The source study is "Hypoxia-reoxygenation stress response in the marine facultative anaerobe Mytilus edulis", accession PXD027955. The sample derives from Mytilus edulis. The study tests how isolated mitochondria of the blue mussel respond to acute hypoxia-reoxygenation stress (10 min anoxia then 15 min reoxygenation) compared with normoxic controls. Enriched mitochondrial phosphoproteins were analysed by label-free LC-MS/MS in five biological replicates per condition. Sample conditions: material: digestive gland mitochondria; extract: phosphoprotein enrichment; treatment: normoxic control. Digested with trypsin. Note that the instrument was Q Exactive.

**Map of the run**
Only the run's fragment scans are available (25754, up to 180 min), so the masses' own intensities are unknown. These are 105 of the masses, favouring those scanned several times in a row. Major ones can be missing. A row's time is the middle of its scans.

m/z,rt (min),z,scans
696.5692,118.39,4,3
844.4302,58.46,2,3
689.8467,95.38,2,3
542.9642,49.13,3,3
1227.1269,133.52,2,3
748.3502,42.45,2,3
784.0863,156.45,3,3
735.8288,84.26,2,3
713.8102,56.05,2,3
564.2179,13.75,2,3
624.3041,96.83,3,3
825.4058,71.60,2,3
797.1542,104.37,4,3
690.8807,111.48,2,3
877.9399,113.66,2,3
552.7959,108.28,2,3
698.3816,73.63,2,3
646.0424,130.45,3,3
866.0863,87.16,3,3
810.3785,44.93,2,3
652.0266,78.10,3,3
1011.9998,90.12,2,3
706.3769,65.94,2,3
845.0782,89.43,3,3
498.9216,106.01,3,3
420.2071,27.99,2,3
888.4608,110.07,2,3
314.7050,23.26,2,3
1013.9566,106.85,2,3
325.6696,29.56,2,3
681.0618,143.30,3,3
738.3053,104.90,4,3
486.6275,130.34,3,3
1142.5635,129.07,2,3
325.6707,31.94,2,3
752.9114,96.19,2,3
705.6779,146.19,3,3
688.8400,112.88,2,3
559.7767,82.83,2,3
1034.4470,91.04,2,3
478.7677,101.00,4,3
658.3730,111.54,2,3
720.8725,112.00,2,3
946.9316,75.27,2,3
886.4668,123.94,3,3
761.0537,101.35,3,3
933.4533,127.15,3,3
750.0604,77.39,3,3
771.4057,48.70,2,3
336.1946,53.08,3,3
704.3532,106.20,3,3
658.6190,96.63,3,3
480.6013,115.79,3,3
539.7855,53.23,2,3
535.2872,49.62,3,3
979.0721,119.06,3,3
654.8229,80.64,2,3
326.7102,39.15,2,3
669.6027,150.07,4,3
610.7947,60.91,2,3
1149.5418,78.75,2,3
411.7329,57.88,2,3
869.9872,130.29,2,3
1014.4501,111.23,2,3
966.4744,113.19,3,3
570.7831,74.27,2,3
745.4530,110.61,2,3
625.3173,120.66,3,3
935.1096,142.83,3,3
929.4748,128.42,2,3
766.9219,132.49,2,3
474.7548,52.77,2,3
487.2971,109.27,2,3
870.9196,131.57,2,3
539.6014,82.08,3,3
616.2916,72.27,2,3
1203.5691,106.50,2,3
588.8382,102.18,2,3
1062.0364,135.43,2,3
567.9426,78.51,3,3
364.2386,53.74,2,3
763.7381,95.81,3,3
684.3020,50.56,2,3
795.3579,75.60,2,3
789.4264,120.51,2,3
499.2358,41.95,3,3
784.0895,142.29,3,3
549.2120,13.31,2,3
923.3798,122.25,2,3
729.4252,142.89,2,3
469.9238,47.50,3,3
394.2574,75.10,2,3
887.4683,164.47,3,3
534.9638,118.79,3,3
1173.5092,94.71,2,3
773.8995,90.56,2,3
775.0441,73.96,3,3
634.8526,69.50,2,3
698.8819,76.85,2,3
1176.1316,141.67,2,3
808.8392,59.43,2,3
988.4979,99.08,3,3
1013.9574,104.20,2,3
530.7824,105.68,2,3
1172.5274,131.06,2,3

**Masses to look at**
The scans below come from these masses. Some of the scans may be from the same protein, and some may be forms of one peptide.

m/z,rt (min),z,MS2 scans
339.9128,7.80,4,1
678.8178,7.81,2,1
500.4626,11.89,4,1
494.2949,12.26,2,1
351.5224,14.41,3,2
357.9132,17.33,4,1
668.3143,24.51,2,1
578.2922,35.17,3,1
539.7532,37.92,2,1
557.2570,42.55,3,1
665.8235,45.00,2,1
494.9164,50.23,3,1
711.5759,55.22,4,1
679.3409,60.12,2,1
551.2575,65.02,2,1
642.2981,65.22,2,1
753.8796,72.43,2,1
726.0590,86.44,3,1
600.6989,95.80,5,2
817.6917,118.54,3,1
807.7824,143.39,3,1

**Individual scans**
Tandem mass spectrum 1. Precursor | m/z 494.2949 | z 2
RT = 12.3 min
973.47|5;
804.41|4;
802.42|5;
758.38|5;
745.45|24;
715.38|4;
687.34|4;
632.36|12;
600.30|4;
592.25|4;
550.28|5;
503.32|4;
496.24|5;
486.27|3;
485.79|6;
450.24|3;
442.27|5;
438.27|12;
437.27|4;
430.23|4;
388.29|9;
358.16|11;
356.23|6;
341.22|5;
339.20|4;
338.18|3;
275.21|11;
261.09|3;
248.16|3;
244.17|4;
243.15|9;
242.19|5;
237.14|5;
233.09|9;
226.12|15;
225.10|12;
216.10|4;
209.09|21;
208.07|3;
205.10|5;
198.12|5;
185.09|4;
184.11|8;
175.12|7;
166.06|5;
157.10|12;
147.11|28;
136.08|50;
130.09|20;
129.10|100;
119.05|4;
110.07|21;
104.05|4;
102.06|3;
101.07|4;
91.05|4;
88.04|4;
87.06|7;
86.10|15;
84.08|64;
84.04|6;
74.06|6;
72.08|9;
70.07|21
Peak identities:
| m/z | ion |
|---|---|
| 147.11 | y1 +K |
| 275.21 | y2 +K |
| 388.29 | y3 +I |
| 503.32 | y4 +D |
| 632.36 | y5 +E |
| 745.45 | y6 +I |
| 437.27 | y7++ +K |
| 243.15 | b2 +NK |
| 356.23 | b3 +I |
| 600.30 | b5 +ED |
| 129.10 | y1-H2O |
| 130.09 | y1-NH3 |
| 226.12 | b2-NH3 |
| 339.20 | b3-NH3 |
| 87.06 | a1 |
| 485.79 | p-NH3++ |
| 358.16 | IED internal |
| 84.04 | immonium E-H2O |
| 84.08 | immonium K-NH3 |
| 86.10 | immonium L/I |
| 88.04 | immonium D |
| 102.06 | immonium E |
Proposed sequence: NKIEDIKK
How sure: 99%
Source protein: Guanine nucleotide-binding protein G(s) subunit alpha (MEDL_2526, A0A8S3PWI3)

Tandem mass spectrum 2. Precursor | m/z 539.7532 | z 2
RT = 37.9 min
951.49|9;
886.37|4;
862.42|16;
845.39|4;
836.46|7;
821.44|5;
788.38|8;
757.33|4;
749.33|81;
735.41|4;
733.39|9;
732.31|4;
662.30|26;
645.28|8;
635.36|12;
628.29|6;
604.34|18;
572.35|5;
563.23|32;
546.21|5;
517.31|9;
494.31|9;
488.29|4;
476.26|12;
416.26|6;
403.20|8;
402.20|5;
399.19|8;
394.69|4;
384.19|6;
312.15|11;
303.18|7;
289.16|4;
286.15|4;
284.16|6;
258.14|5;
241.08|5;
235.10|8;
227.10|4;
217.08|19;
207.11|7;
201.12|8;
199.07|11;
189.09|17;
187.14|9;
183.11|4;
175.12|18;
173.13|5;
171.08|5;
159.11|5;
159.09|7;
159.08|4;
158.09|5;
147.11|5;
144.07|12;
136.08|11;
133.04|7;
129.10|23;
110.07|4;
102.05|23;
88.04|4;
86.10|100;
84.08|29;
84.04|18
Peak identities:
| m/z | ion |
|---|---|
| 175.12 | y1 +R |
| 289.16 | y3 +GG |
| 403.20 | y4 +N |
| 563.23 | y5 +C[+57.0215] |
| 662.30 | y6 +V |
| 749.33 | y7 +S |
| 862.42 | y8 +I |
| 217.08 | b2 +DT |
| 158.09 | y1-NH3 |
| 546.21 | y5-NH3 |
| 645.28 | y6-NH3 |
| 732.31 | y7-NH3 |
| 845.39 | y8-NH3 |
| 199.07 | b2-H2O |
| 312.15 | b3-H2O |
| 399.19 | b4-H2O |
| 886.37 | b9-H2O |
| 88.04 | a1 |
| 189.09 | a2 |
| 173.13 | IS-CO internal |
| 183.11 | IS-H2O internal |
| 201.12 | IS internal |
| 86.10 | immonium L/I |
| 133.04 | immonium C(cam) |
Proposed sequence: DTISVC[+57.0215]NGGR
How sure: 99%
Source protein: Uncharacterized protein (MEDL_18151, A0A8S3R3D8)

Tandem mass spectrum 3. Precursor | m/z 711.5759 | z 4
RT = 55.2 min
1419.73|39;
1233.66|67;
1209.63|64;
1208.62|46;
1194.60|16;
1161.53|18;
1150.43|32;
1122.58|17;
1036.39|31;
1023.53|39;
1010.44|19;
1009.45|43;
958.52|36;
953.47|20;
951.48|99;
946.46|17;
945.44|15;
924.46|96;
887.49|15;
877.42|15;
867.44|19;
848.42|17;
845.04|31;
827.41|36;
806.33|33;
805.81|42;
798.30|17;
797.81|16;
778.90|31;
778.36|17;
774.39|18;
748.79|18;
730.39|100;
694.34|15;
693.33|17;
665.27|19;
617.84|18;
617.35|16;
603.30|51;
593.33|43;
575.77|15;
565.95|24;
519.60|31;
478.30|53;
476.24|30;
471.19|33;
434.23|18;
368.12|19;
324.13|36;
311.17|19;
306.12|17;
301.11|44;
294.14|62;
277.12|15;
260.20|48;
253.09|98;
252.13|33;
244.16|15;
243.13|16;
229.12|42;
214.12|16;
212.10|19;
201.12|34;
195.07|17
Peak identities:
| m/z | ion |
|---|---|
| 260.20 | y2 +LK |
| 478.30 | y4 +AF |
| 593.33 | y5 +D |
| 730.39 | y6 +H |
| 867.44 | y7 +H |
| 434.23 | y7++ |
| 924.46 | y8 +G |
| 1023.53 | y9 +V |
| 1233.66 | y11 +PI |
| 617.35 | y11++ |
| 1419.73 | y13 +DA |
| 778.90 | y14++ +H |
| 519.60 | y14+++ |
| 845.04 | y22+++ |
| 212.10 | b2 +NP |
| 311.17 | b3 +V |
| 806.33 | b7 |
| 1150.43 | b10 +NDD |
| 805.81 | b14++ |
| 195.07 | b2-NH3 |
| 294.14 | b3-NH3 |
| 253.09 | DH internal |
| 324.13 | HDA internal |
| 368.12 | DDH internal |
| 471.19 | HDAF internal |
Proposed sequence: NPVDDHQNDDHHDAPIVGHHDAFLK
How sure: 99%
Source protein: Heavy metal-binding protein HIP (P83425)

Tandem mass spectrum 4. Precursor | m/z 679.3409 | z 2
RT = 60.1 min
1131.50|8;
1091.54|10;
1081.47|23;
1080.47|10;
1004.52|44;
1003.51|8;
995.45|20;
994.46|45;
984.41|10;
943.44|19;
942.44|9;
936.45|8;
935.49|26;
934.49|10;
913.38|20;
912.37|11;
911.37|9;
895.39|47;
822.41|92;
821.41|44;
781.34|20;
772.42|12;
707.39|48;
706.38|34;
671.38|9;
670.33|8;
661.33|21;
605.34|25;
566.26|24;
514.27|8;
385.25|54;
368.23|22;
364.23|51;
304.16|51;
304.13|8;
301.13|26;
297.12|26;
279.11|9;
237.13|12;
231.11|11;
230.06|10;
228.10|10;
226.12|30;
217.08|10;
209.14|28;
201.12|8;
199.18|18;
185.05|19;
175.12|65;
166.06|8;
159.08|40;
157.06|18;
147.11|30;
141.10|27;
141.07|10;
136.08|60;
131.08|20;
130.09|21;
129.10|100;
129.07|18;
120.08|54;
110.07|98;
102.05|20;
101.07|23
Peak identities:
| m/z | ion |
|---|---|
| 175.12 | y1 +R |
| 304.16 | y2 +E |
| 781.34 | y7 |
| 895.39 | y8 +N |
| 994.46 | y9 +V |
| 1131.50 | y10 +H |
| 566.26 | y10++ |
| 364.23 | b3 +ILH |
| 199.18 | a2 |
| 670.33 | p-H2O++ |
| 102.05 | immonium E |
| 110.07 | immonium H |
| 120.08 | immonium F |
Proposed sequence: ILHVNGFSADER
How sure: 90%
Source protein: Guanine nucleotide-binding protein G(s) subunit alpha (MEDL_2526, A0A8S3PWI3)

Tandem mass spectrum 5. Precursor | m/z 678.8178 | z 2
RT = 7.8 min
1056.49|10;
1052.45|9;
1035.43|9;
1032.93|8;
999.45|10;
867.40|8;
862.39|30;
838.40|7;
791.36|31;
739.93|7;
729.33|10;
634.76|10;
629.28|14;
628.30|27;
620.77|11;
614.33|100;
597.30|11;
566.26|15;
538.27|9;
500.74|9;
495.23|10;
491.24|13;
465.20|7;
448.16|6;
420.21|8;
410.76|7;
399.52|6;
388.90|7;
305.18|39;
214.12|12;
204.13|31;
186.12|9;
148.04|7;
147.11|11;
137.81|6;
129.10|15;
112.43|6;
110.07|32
Peak identities:
| m/z | ion |
|---|---|
| 147.11 | y1 +K |
| 204.13 | y2 +G |
| 305.18 | y3 +T |
| 420.21 | y4 +D |
| 491.24 | y5 +A |
| 628.30 | y6 +H |
| 791.36 | y7 +Y |
| 862.39 | y8 +A |
| 999.45 | y9 +H |
| 1056.49 | y10 +G |
| 629.28 | y12++ +NS |
| 214.12 | b2 +VN |
| 495.23 | b5 +SGH |
| 566.26 | b6 +A |
| 729.33 | b7 +Y |
| 1052.45 | b10 +HAD |
| 129.10 | y1-H2O |
| 620.77 | y12-NH3++ |
| 1035.43 | b10-NH3 |
| 186.12 | a2 |
| 538.27 | a6 |
| 110.07 | immonium H |
Proposed sequence: VNSGHAYHADTGK
How sure: 99%
Source protein: a variant or close relative of Heavy metal-binding protein HIP (P83425)

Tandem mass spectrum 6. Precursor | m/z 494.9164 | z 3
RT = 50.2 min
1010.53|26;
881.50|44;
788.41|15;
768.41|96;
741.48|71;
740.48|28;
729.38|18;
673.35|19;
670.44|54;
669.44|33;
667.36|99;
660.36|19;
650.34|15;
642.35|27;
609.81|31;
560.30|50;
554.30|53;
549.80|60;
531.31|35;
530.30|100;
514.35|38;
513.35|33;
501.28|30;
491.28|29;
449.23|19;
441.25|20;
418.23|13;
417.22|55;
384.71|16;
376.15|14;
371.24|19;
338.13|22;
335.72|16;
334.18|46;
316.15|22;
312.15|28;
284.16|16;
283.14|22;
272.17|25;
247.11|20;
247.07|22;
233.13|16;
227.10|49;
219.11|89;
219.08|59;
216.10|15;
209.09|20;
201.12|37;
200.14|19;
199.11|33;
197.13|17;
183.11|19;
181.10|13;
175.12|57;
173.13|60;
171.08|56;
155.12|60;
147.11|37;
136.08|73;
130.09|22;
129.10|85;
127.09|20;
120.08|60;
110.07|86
Peak identities:
| m/z | ion |
|---|---|
| 175.12 | y1 +R |
| 417.22 | y3 +NQ |
| 530.30 | y4 +L |
| 667.36 | y5 +H |
| 334.18 | y5++ |
| 768.41 | y6 +T |
| 384.71 | y6++ |
| 881.50 | y7 +L |
| 441.25 | y7++ |
| 1010.53 | y8 +E |
| 554.30 | y9++ +P |
| 247.11 | b2 +M[+15.9949]V |
| 376.15 | b3 +E |
| 650.34 | y5-NH3 |
| 609.81 | y10-H2O++ |
| 183.11 | b2-CH4SO |
| 312.15 | b3-CH4SO |
| 219.11 | a2 |
| 110.07 | immonium H |
Proposed sequence: M[+15.9949]VEPELTHLNQR
How sure: 99%
Source protein: Uncharacterized protein (MEDL_57122, A0A8S3UMH7)

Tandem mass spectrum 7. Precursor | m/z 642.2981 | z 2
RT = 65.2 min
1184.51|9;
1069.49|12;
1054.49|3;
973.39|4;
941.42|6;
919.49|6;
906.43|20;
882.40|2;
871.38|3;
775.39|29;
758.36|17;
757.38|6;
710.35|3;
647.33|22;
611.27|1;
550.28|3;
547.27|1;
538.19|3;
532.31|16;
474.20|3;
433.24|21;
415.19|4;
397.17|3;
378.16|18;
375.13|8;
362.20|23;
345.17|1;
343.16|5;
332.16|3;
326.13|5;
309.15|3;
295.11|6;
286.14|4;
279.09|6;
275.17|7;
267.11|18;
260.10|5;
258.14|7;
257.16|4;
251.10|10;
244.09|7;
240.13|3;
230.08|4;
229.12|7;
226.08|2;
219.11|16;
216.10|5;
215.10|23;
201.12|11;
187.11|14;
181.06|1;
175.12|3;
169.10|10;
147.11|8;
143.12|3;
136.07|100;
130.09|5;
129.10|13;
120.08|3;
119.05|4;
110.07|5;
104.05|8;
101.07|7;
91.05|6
Peak identities:
| m/z | ion |
|---|---|
| 147.11 | y1 +K |
| 275.17 | y2 +Q |
| 362.20 | y3 +S |
| 433.24 | y4 +A |
| 532.31 | y5 +V |
| 647.33 | y6 +D |
| 775.39 | y7 +Q |
| 906.43 | y8 +M |
| 1069.49 | y9 +Y |
| 1184.51 | y10 +D |
| 215.10 | b2 +VD |
| 378.16 | b3 +Y |
| 129.10 | y1-H2O |
| 130.09 | y1-NH3 |
| 257.16 | y2-H2O |
| 258.14 | y2-NH3 |
| 345.17 | y3-NH3 |
| 757.38 | y7-H2O |
| 758.36 | y7-NH3 |
| 187.11 | a2 |
| 216.10 | SQ internal |
| 244.09 | QD internal |
| 251.10 | DY-CO internal |
| 260.10 | MQ internal |
| 267.11 | YM-CO internal |
| 279.09 | DY internal |
| 286.14 | DVA internal |
| 295.11 | YM internal |
| 343.16 | QDV internal |
| 375.13 | MQD internal |
| 474.20 | MQDV internal |
| 538.19 | DYMQ internal |
| 101.07 | immonium Q |
| 104.05 | immonium M |
| 136.07 | immonium Y |
Proposed sequence: VDYMQDVASQK
How sure: 99%
Source protein: Guanine nucleotide-binding protein G(s) subunit alpha (MEDL_2526, A0A8S3PWI3)

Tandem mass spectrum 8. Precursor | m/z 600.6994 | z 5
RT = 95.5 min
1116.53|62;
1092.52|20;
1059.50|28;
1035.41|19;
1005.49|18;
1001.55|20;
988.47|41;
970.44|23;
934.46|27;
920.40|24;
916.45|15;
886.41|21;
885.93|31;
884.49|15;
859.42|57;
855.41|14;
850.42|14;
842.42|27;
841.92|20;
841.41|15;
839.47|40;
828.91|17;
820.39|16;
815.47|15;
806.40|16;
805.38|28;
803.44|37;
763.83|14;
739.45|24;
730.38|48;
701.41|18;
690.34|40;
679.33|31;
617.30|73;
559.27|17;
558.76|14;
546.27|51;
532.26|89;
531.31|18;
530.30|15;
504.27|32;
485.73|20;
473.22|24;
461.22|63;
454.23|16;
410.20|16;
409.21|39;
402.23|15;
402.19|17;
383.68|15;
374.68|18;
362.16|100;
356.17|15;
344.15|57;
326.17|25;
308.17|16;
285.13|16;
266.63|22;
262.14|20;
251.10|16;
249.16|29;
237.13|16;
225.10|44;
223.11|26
Peak identities:
| m/z | ion |
|---|---|
| 262.14 | y2 +DK |
| 409.21 | y3 +F |
| 546.27 | y4 +H |
| 617.30 | y5 +A |
| 730.38 | y6 +I |
| 859.42 | y7 +E |
| 988.47 | y8 +E |
| 1059.50 | y9 +A |
| 1116.53 | y10 +G |
| 558.76 | y10++ |
| 841.92 | y15++ |
| 225.10 | b2 +SH |
| 362.16 | b3 +H |
| 461.22 | b4 +V |
| 532.26 | b5 +A |
| 266.63 | b5++ |
| 679.33 | b6 +F |
| 383.68 | b7++ +S |
| 828.91 | b15++ |
| 885.93 | b16++ +N |
| 841.41 | y7-H2O |
| 485.73 | y8-H2O++ |
| 344.15 | b3-H2O |
| 374.68 | b7-H2O++ |
| 410.20 | b8-H2O++ |
| 504.27 | a5 |
| 237.13 | HV internal |
| 285.13 | HF internal |
| 308.17 | HVA internal |
| 356.17 | AHF internal |
| 454.23 | PIEN internal |
| 559.27 | y10++ isotope |
| 842.42 | y15++ isotope |
Proposed sequence: SHHVAFSAELTHPIENLGAEEIAHFDK
How sure: 99%
Source protein: Heavy metal-binding protein HIP (P83425)

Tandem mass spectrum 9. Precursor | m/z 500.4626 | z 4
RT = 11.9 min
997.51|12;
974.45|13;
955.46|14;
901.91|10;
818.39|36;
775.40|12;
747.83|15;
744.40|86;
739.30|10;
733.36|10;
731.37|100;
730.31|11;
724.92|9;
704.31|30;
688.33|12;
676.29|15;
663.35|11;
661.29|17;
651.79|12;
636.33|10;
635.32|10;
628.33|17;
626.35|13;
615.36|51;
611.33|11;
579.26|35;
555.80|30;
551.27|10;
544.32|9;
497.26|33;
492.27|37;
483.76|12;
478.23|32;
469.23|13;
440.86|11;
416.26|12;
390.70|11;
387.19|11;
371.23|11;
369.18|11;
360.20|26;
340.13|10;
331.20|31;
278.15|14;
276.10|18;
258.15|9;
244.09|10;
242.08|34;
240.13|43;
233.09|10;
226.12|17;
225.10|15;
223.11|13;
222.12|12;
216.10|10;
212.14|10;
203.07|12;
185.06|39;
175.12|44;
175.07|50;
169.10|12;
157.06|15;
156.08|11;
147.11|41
Peak identities:
| m/z | ion |
|---|---|
| 175.12 | y1 +R |
| 360.20 | y3 +QG |
| 497.26 | y4 +H |
| 731.37 | y6 +PH |
| 818.39 | y7 +S |
| 955.46 | y8 +H |
| 478.23 | y8++ |
| 579.26 | y10++ +SD |
| 440.86 | y11+++ +Y |
| 704.31 | y12++ +S |
| 747.83 | y13++ +S |
| 203.07 | b2 +DS |
| 469.23 | y8-H2O++ |
| 651.79 | y11-H2O++ |
| 739.30 | y13-NH3++ |
| 185.06 | b2-H2O |
| 242.08 | b3-H2O |
| 175.07 | a2 |
| 216.10 | SGA internal |
| 225.10 | HS internal |
| 340.13 | SDH internal |
Proposed sequence: DSGASSSSYSDHSPHHQGR
How sure: 99%
Source protein: Disco-interacting protein 2 homolog B,Disco-interacting protein 2 homolog C,Disco-interacting protein 2 homolog A,Disco-interacting protein 2,Disco-interacting protein 2 homolog B-A (MEDL_26089, A0A8S3RZ38)

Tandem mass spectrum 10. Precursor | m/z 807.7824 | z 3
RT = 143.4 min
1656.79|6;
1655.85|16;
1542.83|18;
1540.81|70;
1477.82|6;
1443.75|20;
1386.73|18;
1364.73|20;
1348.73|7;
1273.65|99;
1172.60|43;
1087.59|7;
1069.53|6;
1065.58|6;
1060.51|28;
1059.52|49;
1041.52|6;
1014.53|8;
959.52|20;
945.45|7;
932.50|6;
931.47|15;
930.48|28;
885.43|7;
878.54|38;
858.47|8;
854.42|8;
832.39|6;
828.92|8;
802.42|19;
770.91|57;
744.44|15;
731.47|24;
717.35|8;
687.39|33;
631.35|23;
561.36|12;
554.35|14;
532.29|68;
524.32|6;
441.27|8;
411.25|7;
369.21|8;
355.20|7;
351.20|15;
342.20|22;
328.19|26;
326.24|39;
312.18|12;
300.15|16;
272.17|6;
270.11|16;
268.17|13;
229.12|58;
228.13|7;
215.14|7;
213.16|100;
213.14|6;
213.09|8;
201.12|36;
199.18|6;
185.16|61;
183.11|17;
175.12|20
Peak identities:
| m/z | ion |
|---|---|
| 175.12 | y1 +R |
| 312.18 | y2 +H |
| 411.25 | y3 +V |
| 524.32 | y4 +L |
| 687.39 | y5 +Y |
| 802.42 | y6 +D |
| 930.48 | y7 +Q |
| 1059.52 | y8 +E |
| 1172.60 | y9 +I |
| 1273.65 | y10 +T |
| 1386.73 | y11 +I |
| 1443.75 | y12 +G |
| 1540.81 | y13 +P |
| 770.91 | y13++ |
| 1655.85 | y14 +D |
| 213.16 | b2 +VL |
| 326.24 | b3 +L |
| 554.35 | b5 +VE |
| 1041.52 | y8-H2O |
| 185.16 | a2 |
| 201.12 | VE-CO internal |
| 213.09 | DP internal |
| 215.14 | IT internal |
| 229.12 | VE internal |
| 268.17 | PGI internal |
| 270.11 | DPG internal |
| 328.19 | VEV internal |
| 342.20 | LVE internal |
| 369.21 | PGIT internal |
| 441.27 | LVEV internal |
Proposed sequence: VLLVEVIDPGITIEQDYLVHR
How sure: 99%
Source protein: ASCC3 (MEDL_57203, A0A8S3UG13)

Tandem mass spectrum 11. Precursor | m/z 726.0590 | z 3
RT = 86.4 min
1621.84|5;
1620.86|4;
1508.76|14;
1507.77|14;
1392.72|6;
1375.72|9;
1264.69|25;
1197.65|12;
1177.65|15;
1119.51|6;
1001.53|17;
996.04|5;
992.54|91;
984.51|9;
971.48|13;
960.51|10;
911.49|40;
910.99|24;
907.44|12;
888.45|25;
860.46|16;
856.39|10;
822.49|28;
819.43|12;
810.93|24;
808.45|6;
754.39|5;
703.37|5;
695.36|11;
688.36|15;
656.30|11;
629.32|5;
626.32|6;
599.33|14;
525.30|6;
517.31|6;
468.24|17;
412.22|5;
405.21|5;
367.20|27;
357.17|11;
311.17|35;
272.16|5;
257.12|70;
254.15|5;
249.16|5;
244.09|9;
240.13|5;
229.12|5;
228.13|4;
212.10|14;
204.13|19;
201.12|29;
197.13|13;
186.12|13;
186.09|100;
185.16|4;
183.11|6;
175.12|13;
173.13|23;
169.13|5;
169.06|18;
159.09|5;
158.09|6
Peak identities:
| m/z | ion |
|---|---|
| 204.13 | y2 +GK |
| 367.20 | y3 +Y |
| 468.24 | y4 +T |
| 695.36 | y6 +NL |
| 808.45 | y7 +L |
| 992.54 | y9 +PS |
| 1177.65 | y11 +GK |
| 1264.69 | y12 +S |
| 1392.72 | y13 +Q |
| 1507.77 | y14 +D |
| 754.39 | y14++ |
| 1620.86 | y15 +L |
| 810.93 | y15++ |
| 860.46 | y16++ +V |
| 910.99 | y17++ +T |
| 960.51 | y18++ +V |
| 996.04 | y19++ +A |
| 186.09 | b2 +AN |
| 257.12 | b3 +A |
| 186.12 | y2-H2O |
| 1375.72 | y13-NH3 |
| 688.36 | y13-NH3++ |
| 169.06 | b2-NH3 |
| 158.09 | a2 |
| 173.13 | VT-CO internal |
| 183.11 | VT-H2O internal |
| 201.12 | VT internal |
| 228.13 | LN internal |
| 229.12 | LD internal |
| 244.09 | DQ internal |
| 254.15 | AVT-H2O internal |
| 272.16 | AVT internal |
| 357.17 | LDQ internal |
| 412.22 | PSLN internal |
| 525.30 | PSLNL internal |
| 911.49 | y17++ isotope |
| 1508.76 | y14 isotope |
Proposed sequence: ANAVTVLDQSGKPSLNLTYGK
How sure: 99%
Source protein: Disco-interacting protein 2 homolog B,Disco-interacting protein 2 homolog C,Disco-interacting protein 2 homolog A,Disco-interacting protein 2,Disco-interacting protein 2 homolog B-A (MEDL_26089, A0A8S3RZ38)

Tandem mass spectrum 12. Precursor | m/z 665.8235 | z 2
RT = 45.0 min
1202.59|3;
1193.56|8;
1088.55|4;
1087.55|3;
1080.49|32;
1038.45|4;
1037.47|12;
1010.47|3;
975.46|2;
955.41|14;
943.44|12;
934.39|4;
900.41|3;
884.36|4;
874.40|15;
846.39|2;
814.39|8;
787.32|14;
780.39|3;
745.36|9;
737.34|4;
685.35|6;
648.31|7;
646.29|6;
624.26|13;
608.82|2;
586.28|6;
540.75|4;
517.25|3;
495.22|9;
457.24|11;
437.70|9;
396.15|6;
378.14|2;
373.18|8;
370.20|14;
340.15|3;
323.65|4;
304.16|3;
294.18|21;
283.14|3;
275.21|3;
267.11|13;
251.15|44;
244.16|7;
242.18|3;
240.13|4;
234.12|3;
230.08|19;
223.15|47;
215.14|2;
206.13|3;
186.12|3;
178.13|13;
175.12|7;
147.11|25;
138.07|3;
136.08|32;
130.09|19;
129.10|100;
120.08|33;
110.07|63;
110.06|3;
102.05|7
Peak identities:
| m/z | ion |
|---|---|
| 147.11 | y1 +K |
| 294.18 | y2 +F |
| 457.24 | y3 +Y |
| 586.28 | y4 +E |
| 685.35 | y5 +V |
| 814.39 | y6 +E |
| 943.44 | y7 +E |
| 1080.49 | y8 +H |
| 540.75 | y8++ |
| 1193.56 | y9 +L |
| 251.15 | b2 +HL |
| 517.25 | b4 +HE |
| 646.29 | b5 +E |
| 323.65 | b5++ |
| 745.36 | b6 +V |
| 373.18 | b6++ |
| 874.40 | b7 +E |
| 437.70 | b7++ |
| 1037.47 | b8 +Y |
| 129.10 | y1-H2O |
| 130.09 | y1-NH3 |
| 370.20 | b3-H2O |
| 223.15 | a2 |
| 267.11 | HE internal |
| 378.14 | HEE-H2O internal |
| 396.15 | HEE internal |
| 495.22 | HEEV internal |
| 102.05 | immonium E |
| 110.07 | immonium H |
| 120.08 | immonium F |
| 136.08 | immonium Y |
Proposed sequence: HLHEEVEYFK
How sure: 99%
Source protein: a variant or close relative of Heavy metal-binding protein HIP (P83425)

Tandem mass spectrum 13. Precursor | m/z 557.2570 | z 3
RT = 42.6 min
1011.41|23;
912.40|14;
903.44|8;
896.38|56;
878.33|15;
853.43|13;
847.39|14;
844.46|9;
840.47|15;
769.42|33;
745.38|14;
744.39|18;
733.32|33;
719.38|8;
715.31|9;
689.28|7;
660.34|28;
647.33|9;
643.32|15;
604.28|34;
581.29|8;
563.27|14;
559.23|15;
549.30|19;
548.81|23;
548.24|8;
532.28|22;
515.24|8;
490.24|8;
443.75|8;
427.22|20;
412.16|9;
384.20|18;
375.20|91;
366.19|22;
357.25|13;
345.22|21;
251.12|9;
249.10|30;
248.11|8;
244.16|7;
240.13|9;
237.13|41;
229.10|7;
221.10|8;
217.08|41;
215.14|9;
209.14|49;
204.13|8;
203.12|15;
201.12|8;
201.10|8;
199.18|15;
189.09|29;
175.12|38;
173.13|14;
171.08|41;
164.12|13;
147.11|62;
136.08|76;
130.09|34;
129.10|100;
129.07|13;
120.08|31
Peak identities:
| m/z | ion |
|---|---|
| 147.11 | y1 +K |
| 237.13 | b2 +HV |
| 384.20 | b3 +F |
| 515.24 | b4 +M |
| 129.10 | y1-H2O |
| 130.09 | y1-NH3 |
| 719.38 | y6-H2O |
| 366.19 | b3-H2O |
| 209.14 | a2 |
| 120.08 | immonium F |
Proposed sequence: HVFMSTDDM[+15.9949]KDSIK
How sure: 65%
Source protein: CAPN5 (MEDL_49413, A0A8S3U057), if the peptide is right

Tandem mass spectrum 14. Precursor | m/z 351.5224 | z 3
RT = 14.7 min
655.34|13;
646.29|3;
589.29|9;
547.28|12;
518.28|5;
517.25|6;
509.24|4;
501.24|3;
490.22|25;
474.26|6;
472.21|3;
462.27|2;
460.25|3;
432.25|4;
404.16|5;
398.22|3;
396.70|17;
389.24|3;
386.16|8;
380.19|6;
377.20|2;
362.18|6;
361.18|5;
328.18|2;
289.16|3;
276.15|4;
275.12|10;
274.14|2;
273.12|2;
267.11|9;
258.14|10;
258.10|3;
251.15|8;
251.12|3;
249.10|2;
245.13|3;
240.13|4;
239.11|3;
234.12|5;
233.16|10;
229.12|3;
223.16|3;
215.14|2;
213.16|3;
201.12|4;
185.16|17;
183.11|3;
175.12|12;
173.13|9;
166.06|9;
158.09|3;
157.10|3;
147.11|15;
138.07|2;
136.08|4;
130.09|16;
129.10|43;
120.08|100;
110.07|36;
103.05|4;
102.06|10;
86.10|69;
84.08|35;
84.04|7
Peak identities:
| m/z | ion |
|---|---|
| 147.11 | y1 +K |
| 276.15 | y2 +E |
| 389.24 | y3 +I |
| 518.28 | y4 +E |
| 655.34 | y5 +H |
| 328.18 | y5++ |
| 396.70 | y6++ +H |
| 398.22 | b3 +FIH |
| 129.10 | y1-H2O |
| 130.09 | y1-NH3 |
| 258.14 | y2-H2O |
| 233.16 | a2 |
| 223.16 | IH-CO internal |
| 239.11 | HE-CO internal |
| 249.10 | HE-H2O internal |
| 251.15 | IH internal |
| 267.11 | HE internal |
| 275.12 | HH internal |
| 362.18 | HEI-H2O internal |
| 380.19 | HEI internal |
| 386.16 | HHE-H2O internal |
| 404.16 | HHE internal |
| 509.24 | HEIE internal |
| 517.25 | IHHE internal |
| 84.04 | immonium E-H2O |
| 84.08 | immonium K-NH3 |
| 86.10 | immonium L/I |
| 102.06 | immonium E |
| 110.07 | immonium H |
| 120.08 | immonium F |
Proposed sequence: FIHHEIEK
How sure: 99%
Source protein: Heavy metal-binding protein HIP (P83425)

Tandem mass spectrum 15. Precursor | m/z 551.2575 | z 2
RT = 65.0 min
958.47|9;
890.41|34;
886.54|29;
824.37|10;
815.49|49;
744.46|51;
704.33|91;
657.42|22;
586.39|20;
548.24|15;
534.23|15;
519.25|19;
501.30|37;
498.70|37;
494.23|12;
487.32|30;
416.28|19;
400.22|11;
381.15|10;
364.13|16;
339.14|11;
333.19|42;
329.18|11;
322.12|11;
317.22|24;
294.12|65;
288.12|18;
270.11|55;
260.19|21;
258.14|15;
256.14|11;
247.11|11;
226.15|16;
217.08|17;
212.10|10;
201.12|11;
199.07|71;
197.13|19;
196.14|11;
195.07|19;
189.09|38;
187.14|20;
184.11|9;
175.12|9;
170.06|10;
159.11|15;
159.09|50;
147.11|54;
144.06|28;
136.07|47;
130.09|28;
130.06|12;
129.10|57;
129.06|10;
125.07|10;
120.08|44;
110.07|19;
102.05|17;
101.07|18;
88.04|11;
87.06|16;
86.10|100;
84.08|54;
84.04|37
Peak identities:
| m/z | ion |
|---|---|
| 147.11 | y1 +K |
| 333.19 | y2 +W |
| 519.25 | y4 +GE |
| 704.33 | y6 +GQ |
| 890.41 | y7 +W |
| 494.23 | y8++ +P |
| 212.10 | b2 +NP |
| 129.10 | y1-H2O |
| 130.09 | y1-NH3 |
| 195.07 | b2-NH3 |
| 381.15 | b3-NH3 |
| 87.06 | a1 |
| 184.11 | a2 |
| 84.04 | immonium E-H2O |
| 84.08 | immonium K-NH3 |
| 101.07 | immonium Q |
| 102.05 | immonium E |
| 159.09 | immonium W |
Proposed sequence: NPWGQGEWK
How sure: 99%
Source protein: CAPN5 (MEDL_49413, A0A8S3U057)

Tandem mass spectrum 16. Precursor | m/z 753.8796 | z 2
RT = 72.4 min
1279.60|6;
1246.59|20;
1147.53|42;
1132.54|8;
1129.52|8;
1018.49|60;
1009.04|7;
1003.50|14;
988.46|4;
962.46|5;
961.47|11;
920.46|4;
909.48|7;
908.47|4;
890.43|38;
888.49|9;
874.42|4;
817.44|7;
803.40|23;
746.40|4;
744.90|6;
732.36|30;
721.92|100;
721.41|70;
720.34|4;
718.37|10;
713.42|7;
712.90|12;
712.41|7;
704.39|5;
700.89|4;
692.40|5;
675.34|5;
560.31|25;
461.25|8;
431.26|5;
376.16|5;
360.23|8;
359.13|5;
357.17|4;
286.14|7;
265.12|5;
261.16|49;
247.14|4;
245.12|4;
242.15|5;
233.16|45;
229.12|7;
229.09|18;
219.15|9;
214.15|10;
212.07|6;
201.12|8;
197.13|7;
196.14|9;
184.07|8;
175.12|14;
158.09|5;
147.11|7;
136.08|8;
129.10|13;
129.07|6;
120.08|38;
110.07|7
Peak identities:
| m/z | ion |
|---|---|
| 175.12 | y1 +R |
| 461.25 | y4 +TQG |
| 560.31 | y5 +V |
| 675.34 | y6 +D |
| 732.36 | y7 +G |
| 803.40 | y8 +A |
| 890.43 | y9 +S |
| 961.47 | y10 +A |
| 1018.49 | y11 +G |
| 1147.53 | y12 +E |
| 1246.59 | y13 +V |
| 261.16 | b2 +LF |
| 360.23 | b3 +V |
| 158.09 | y1-NH3 |
| 1129.52 | y12-H2O |
| 233.16 | a2 |
| 129.07 | GA internal |
| 201.12 | VT internal |
| 219.15 | FV-CO internal |
| 229.12 | VE internal |
| 247.14 | FV internal |
| 286.14 | VEG internal |
| 357.17 | VEGA internal |
| 120.08 | immonium F |
Proposed sequence: LFVEGASAGDVTQGR
How sure: 99%
Source protein: CAPN5 (MEDL_49413, A0A8S3U057)

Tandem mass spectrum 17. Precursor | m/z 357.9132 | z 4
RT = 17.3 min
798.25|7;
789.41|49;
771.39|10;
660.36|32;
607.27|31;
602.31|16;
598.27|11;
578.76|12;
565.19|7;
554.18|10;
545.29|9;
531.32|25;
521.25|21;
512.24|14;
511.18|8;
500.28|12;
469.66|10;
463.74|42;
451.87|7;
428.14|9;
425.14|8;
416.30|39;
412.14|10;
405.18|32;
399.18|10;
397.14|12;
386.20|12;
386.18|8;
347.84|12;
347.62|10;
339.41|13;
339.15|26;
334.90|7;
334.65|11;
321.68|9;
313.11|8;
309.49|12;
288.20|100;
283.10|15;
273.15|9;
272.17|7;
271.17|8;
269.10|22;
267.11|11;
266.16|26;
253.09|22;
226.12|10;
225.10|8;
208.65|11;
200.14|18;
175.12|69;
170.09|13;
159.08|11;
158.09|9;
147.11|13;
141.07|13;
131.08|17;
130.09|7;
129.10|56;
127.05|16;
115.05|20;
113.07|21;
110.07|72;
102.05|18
Peak identities:
| m/z | ion |
|---|---|
| 175.12 | y1 +R |
| 288.20 | y2 +L |
| 416.30 | y3 +K |
| 208.65 | y3++ |
| 531.32 | y4 +D |
| 266.16 | y4++ |
| 660.36 | y5 +E |
| 789.41 | y6 +E |
| 463.74 | y7++ +H |
| 309.49 | y7+++ |
| 521.25 | y8++ +D |
| 347.84 | y8+++ |
| 578.76 | y9++ +D |
| 386.18 | y9+++ |
| 607.27 | y10++ +G |
| 405.18 | y10+++ |
| 115.05 | b2 +GG |
| 158.09 | y1-NH3 |
| 271.17 | y2-NH3 |
| 200.14 | y3-NH3++ |
| 321.68 | y5-H2O++ |
| 771.39 | y6-H2O |
| 386.20 | y6-H2O++ |
| 512.24 | y8-H2O++ |
| 598.27 | y10-H2O++ |
| 131.08 | GT-CO internal |
| 141.07 | GT-H2O internal |
| 159.08 | GT internal |
| 225.10 | DH-CO internal |
| 253.09 | DH internal |
| 267.11 | HE internal |
| 425.14 | GDDH internal |
| 511.18 | DHEE internal |
| 102.05 | immonium E |
| 110.07 | immonium H |
Proposed sequence: GGTGDDHEEDKLR
How sure: 99%
Source protein: Guanine nucleotide-binding protein G(s) subunit alpha (MEDL_2526, A0A8S3PWI3)

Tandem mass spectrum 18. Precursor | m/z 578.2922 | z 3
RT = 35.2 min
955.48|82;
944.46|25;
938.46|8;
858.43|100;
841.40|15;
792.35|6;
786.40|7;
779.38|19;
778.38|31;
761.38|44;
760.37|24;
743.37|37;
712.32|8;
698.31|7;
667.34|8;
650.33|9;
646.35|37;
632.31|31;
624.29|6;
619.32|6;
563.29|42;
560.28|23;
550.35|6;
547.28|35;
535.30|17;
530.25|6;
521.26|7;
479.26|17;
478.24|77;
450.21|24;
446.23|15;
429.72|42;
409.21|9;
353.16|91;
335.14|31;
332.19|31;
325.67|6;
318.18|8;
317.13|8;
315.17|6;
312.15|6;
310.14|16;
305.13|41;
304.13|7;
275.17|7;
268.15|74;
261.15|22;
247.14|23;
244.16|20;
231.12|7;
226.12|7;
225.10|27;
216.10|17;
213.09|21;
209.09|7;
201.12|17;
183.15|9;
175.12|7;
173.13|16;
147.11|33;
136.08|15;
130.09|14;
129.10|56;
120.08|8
Peak identities:
| m/z | ion |
|---|---|
| 147.11 | y1 +K |
| 332.19 | y3 +NA |
| 446.23 | y4 +N |
| 547.28 | y5 +T |
| 646.35 | y6 +V |
| 761.38 | y7 +D |
| 858.43 | y8 +P |
| 429.72 | y8++ |
| 955.48 | y9 +P |
| 478.24 | y9++ |
| 225.10 | b2 +HS |
| 353.16 | b3 +Q |
| 450.21 | b4 +P |
| 563.29 | b5 +I |
| 650.33 | b6 +S |
| 325.67 | b6++ |
| 778.38 | b7 +Q |
| 129.10 | y1-H2O |
| 130.09 | y1-NH3 |
| 201.12 | y2-NH3 |
| 315.17 | y3-NH3 |
| 743.37 | y7-H2O |
| 841.40 | y8-NH3 |
| 938.46 | y9-NH3 |
| 335.14 | b3-H2O |
| 632.31 | b6-H2O |
| 760.37 | b7-H2O |
| 535.30 | a5 |
| 213.09 | PD internal |
| 216.10 | SQ internal |
| 226.12 | QP internal |
| 310.14 | PPD internal |
| 312.15 | PDV internal |
| 409.21 | PPDV internal |
| 624.29 | PPDVTN internal |
Proposed sequence: HSQPISQPPDVTNNAK
How sure: 99%
Source protein: Disco-interacting protein 2 homolog B,Disco-interacting protein 2 homolog C,Disco-interacting protein 2 homolog A,Disco-interacting protein 2,Disco-interacting protein 2 homolog B-A (MEDL_26089, A0A8S3RZ38)

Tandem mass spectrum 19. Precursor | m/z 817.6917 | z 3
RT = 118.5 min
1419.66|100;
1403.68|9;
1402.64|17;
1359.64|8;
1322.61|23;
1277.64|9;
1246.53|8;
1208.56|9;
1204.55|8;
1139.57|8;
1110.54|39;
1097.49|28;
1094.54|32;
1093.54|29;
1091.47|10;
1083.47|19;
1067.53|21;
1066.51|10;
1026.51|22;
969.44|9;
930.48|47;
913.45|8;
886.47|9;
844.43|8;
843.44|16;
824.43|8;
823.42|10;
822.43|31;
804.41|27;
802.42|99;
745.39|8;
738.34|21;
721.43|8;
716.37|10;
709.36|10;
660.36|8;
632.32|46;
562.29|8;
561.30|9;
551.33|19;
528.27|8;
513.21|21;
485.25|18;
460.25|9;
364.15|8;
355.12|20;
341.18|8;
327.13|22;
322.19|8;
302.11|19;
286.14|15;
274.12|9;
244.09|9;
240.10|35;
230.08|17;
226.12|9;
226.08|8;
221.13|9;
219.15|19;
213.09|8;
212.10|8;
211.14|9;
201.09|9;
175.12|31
Peak identities:
| m/z | ion |
|---|---|
| 175.12 | y1 +R |
| 322.19 | y2 +F |
| 485.25 | y3 +Y |
| 632.32 | y4 +F |
| 745.39 | y5 +I |
| 802.42 | y6 +G |
| 930.48 | y7 +Q |
| 1093.54 | y8 +Y |
| 1208.56 | y9 +D |
| 1097.49 | y17++ |
| 913.45 | y7-NH3 |
| 1402.64 | y11-H2O |
| 240.10 | b2-H2O |
| 355.12 | b3-H2O |
| 341.18 | DKP internal |
| 1094.54 | y8 isotope |
Proposed sequence: EQDWNDDKPDDYQGIFYFR
How sure: 99%
Source protein: CAPN5 (MEDL_49413, A0A8S3U057)

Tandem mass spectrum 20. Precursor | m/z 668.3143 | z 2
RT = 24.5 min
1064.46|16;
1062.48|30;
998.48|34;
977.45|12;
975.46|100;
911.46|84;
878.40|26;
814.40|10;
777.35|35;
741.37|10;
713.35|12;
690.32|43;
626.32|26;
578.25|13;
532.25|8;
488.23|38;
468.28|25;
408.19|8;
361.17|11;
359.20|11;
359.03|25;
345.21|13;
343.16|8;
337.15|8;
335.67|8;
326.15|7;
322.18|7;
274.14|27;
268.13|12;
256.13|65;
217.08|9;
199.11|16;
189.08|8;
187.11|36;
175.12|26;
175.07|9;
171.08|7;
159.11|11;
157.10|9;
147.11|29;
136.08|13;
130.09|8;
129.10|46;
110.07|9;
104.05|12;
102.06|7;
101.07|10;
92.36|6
Peak identities:
| m/z | ion |
|---|---|
| 175.12 | y1 +R |
| 359.20 | y3 +PS |
| 690.32 | y6 +PM[+15.9949]S |
| 777.35 | y7 +S |
| 878.40 | y8 +T |
| 975.46 | y9 +P |
| 488.23 | y9++ |
| 1062.48 | y10 +S |
| 175.07 | b2 +SS |
| 274.14 | b3 +V |
| 361.17 | b4 +S |
| 626.32 | y6-CH4SO |
| 337.15 | y6-NH3++ |
| 713.35 | y7-CH4SO |
| 814.40 | y8-CH4SO |
| 998.48 | y10-CH4SO |
| 256.13 | b3-H2O |
| 343.16 | b4-H2O |
| 159.11 | SV-CO internal |
| 187.11 | SV internal |
| 199.11 | PT internal |
| 104.05 | immonium M |
Proposed sequence: SSVSPTSPM[+15.9949]SPSR
How sure: 99%
Source protein: Uncharacterized protein (MEDL_57122, A0A8S3UMH7)

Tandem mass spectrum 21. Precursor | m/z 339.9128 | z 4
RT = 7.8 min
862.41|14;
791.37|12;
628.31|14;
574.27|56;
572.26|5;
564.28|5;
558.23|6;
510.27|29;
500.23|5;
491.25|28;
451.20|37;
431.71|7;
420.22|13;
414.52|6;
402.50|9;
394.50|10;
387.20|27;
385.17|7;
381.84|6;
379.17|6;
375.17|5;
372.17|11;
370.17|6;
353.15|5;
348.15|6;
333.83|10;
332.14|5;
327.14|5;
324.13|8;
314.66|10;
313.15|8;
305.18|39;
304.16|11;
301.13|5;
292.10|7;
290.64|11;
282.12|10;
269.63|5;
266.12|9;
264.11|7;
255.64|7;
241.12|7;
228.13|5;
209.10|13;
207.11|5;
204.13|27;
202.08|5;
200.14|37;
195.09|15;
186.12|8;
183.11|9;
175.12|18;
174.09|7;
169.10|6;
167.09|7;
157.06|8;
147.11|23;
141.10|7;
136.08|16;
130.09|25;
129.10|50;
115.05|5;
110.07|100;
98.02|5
Same neutral mass as scan 5, in a different charge state and at about the same time. Shared peaks include that scan's y1, y2, y3, y5, y6, y7 and y8.
Peak identities:
| m/z | ion |
|---|---|
| 147.11 | y1 +K |
| 204.13 | y2 +G |
| 305.18 | y3 +T |
| 491.25 | y5 +AD |
| 628.31 | y6 +H |
| 314.66 | y6++ |
| 791.37 | y7 +Y |
| 862.41 | y8 +A |
| 431.71 | y8++ |
| 333.83 | y9+++ +H |
| 572.26 | y11++ +SG |
| 381.84 | y11+++ |
| 313.15 | b9+++ |
| 385.17 | b11+++ +DT |
| 129.10 | y1-H2O |
| 130.09 | y1-NH3 |
| 186.12 | a2 |
| 167.09 | GH-CO internal |
| 174.09 | NS-CO internal |
| 195.09 | GH internal |
| 202.08 | NS internal |
| 209.10 | HA internal |
| 264.11 | SGH-H2O internal |
| 266.12 | GHA internal |
| 282.12 | SGH internal |
| 301.13 | YH internal |
| 324.13 | HAD internal |
| 372.17 | HAY internal |
| 110.07 | immonium H |
| 136.08 | immonium Y |
Proposed sequence: VNSGHAYHADTGK
How sure: 99%
Source protein: a variant or close relative of Heavy metal-binding protein HIP (P83425)

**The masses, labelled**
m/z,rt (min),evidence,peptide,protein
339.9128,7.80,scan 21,VNSGHAYHADTGK,a variant or close relative of Heavy metal-binding protein HIP (P83425)
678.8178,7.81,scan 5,VNSGHAYHADTGK,a variant or close relative of Heavy metal-binding protein HIP (P83425)
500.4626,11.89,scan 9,DSGASSSSYSDHSPHHQGR,"Disco-interacting protein 2 homolog B,Disco-interacting protein 2 homolog C,Disco-interacting protein 2 homolog A,Disco-interacting protein 2,Disco-interacting protein 2 homolog B-A (A0A8S3RZ38)"
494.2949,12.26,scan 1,NKIEDIKK,Guanine nucleotide-binding protein G(s) subunit alpha (A0A8S3PWI3)
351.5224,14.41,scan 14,FIHHEIEK,Heavy metal-binding protein HIP (P83425)
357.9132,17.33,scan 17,GGTGDDHEEDKLR,Guanine nucleotide-binding protein G(s) subunit alpha (A0A8S3PWI3)
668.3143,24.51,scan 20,SSVSPTSPM[+15.9949]SPSR,Uncharacterized protein (A0A8S3UMH7)
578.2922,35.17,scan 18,HSQPISQPPDVTNNAK,"Disco-interacting protein 2 homolog B,Disco-interacting protein 2 homolog C,Disco-interacting protein 2 homolog A,Disco-interacting protein 2,Disco-interacting protein 2 homolog B-A (A0A8S3RZ38)"
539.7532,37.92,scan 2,DTISVC[+57.0215]NGGR,Uncharacterized protein (A0A8S3R3D8)
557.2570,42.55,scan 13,HVFMSTDDM[+15.9949]KDSIK (uncertain),"CAPN5 (A0A8S3U057), if the peptide is right"
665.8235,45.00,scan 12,HLHEEVEYFK,a variant or close relative of Heavy metal-binding protein HIP (P83425)
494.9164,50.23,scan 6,M[+15.9949]VEPELTHLNQR,Uncharacterized protein (A0A8S3UMH7)
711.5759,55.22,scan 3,NPVDDHQNDDHHDAPIVGHHDAFLK,Heavy metal-binding protein HIP (P83425)
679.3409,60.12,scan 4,ILHVNGFSADER,Guanine nucleotide-binding protein G(s) subunit alpha (A0A8S3PWI3)
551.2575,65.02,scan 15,NPWGQGEWK,CAPN5 (A0A8S3U057)
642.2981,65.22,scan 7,VDYMQDVASQK,Guanine nucleotide-binding protein G(s) subunit alpha (A0A8S3PWI3)
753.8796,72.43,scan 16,LFVEGASAGDVTQGR,CAPN5 (A0A8S3U057)
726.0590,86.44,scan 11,ANAVTVLDQSGKPSLNLTYGK,"Disco-interacting protein 2 homolog B,Disco-interacting protein 2 homolog C,Disco-interacting protein 2 homolog A,Disco-interacting protein 2,Disco-interacting protein 2 homolog B-A (A0A8S3RZ38)"
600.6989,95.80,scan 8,SHHVAFSAELTHPIENLGAEEIAHFDK,Heavy metal-binding protein HIP (P83425)
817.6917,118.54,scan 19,EQDWNDDKPDDYQGIFYFR,CAPN5 (A0A8S3U057)
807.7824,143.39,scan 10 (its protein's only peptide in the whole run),VLLVEVIDPGITIEQDYLVHR,ASCC3 (A0A8S3UG13) (rests on one peptide)

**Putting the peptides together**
- Scans 1, 4, 7 and 17: 4 peptides of Guanine nucleotide-binding protein G(s) subunit alpha (MEDL_2526, A0A8S3PWI3). These scans cover residues 8-20, 63-74, 76-83 and 114-124 of its 193 residues.
- Scans 3, 5, 8, 12, 14 and 21: 5 peptides of Heavy metal-binding protein HIP (P83425) or of its close relatives.
- Scans 6 and 20: 2 peptides of Uncharacterized protein (MEDL_57122, A0A8S3UMH7). These scans cover residues 115-126 and 201-213 of its 293 residues.
- Scans 9, 11 and 18: 3 peptides of Disco-interacting protein 2 homolog B,Disco-interacting protein 2 homolog C,Disco-interacting protein 2 homolog A,Disco-interacting protein 2,Disco-interacting protein 2 homolog B-A (MEDL_26089, A0A8S3RZ38). These scans cover residues 151-169, 196-211 and 406-426 of its 1490 residues.
- Scans 15, 16 and 19: 3 peptides of CAPN5 (MEDL_49413, A0A8S3U057). These scans cover residues 547-561, 590-608 and 771-779 of its 1122 residues. Scan 13 may belong here too.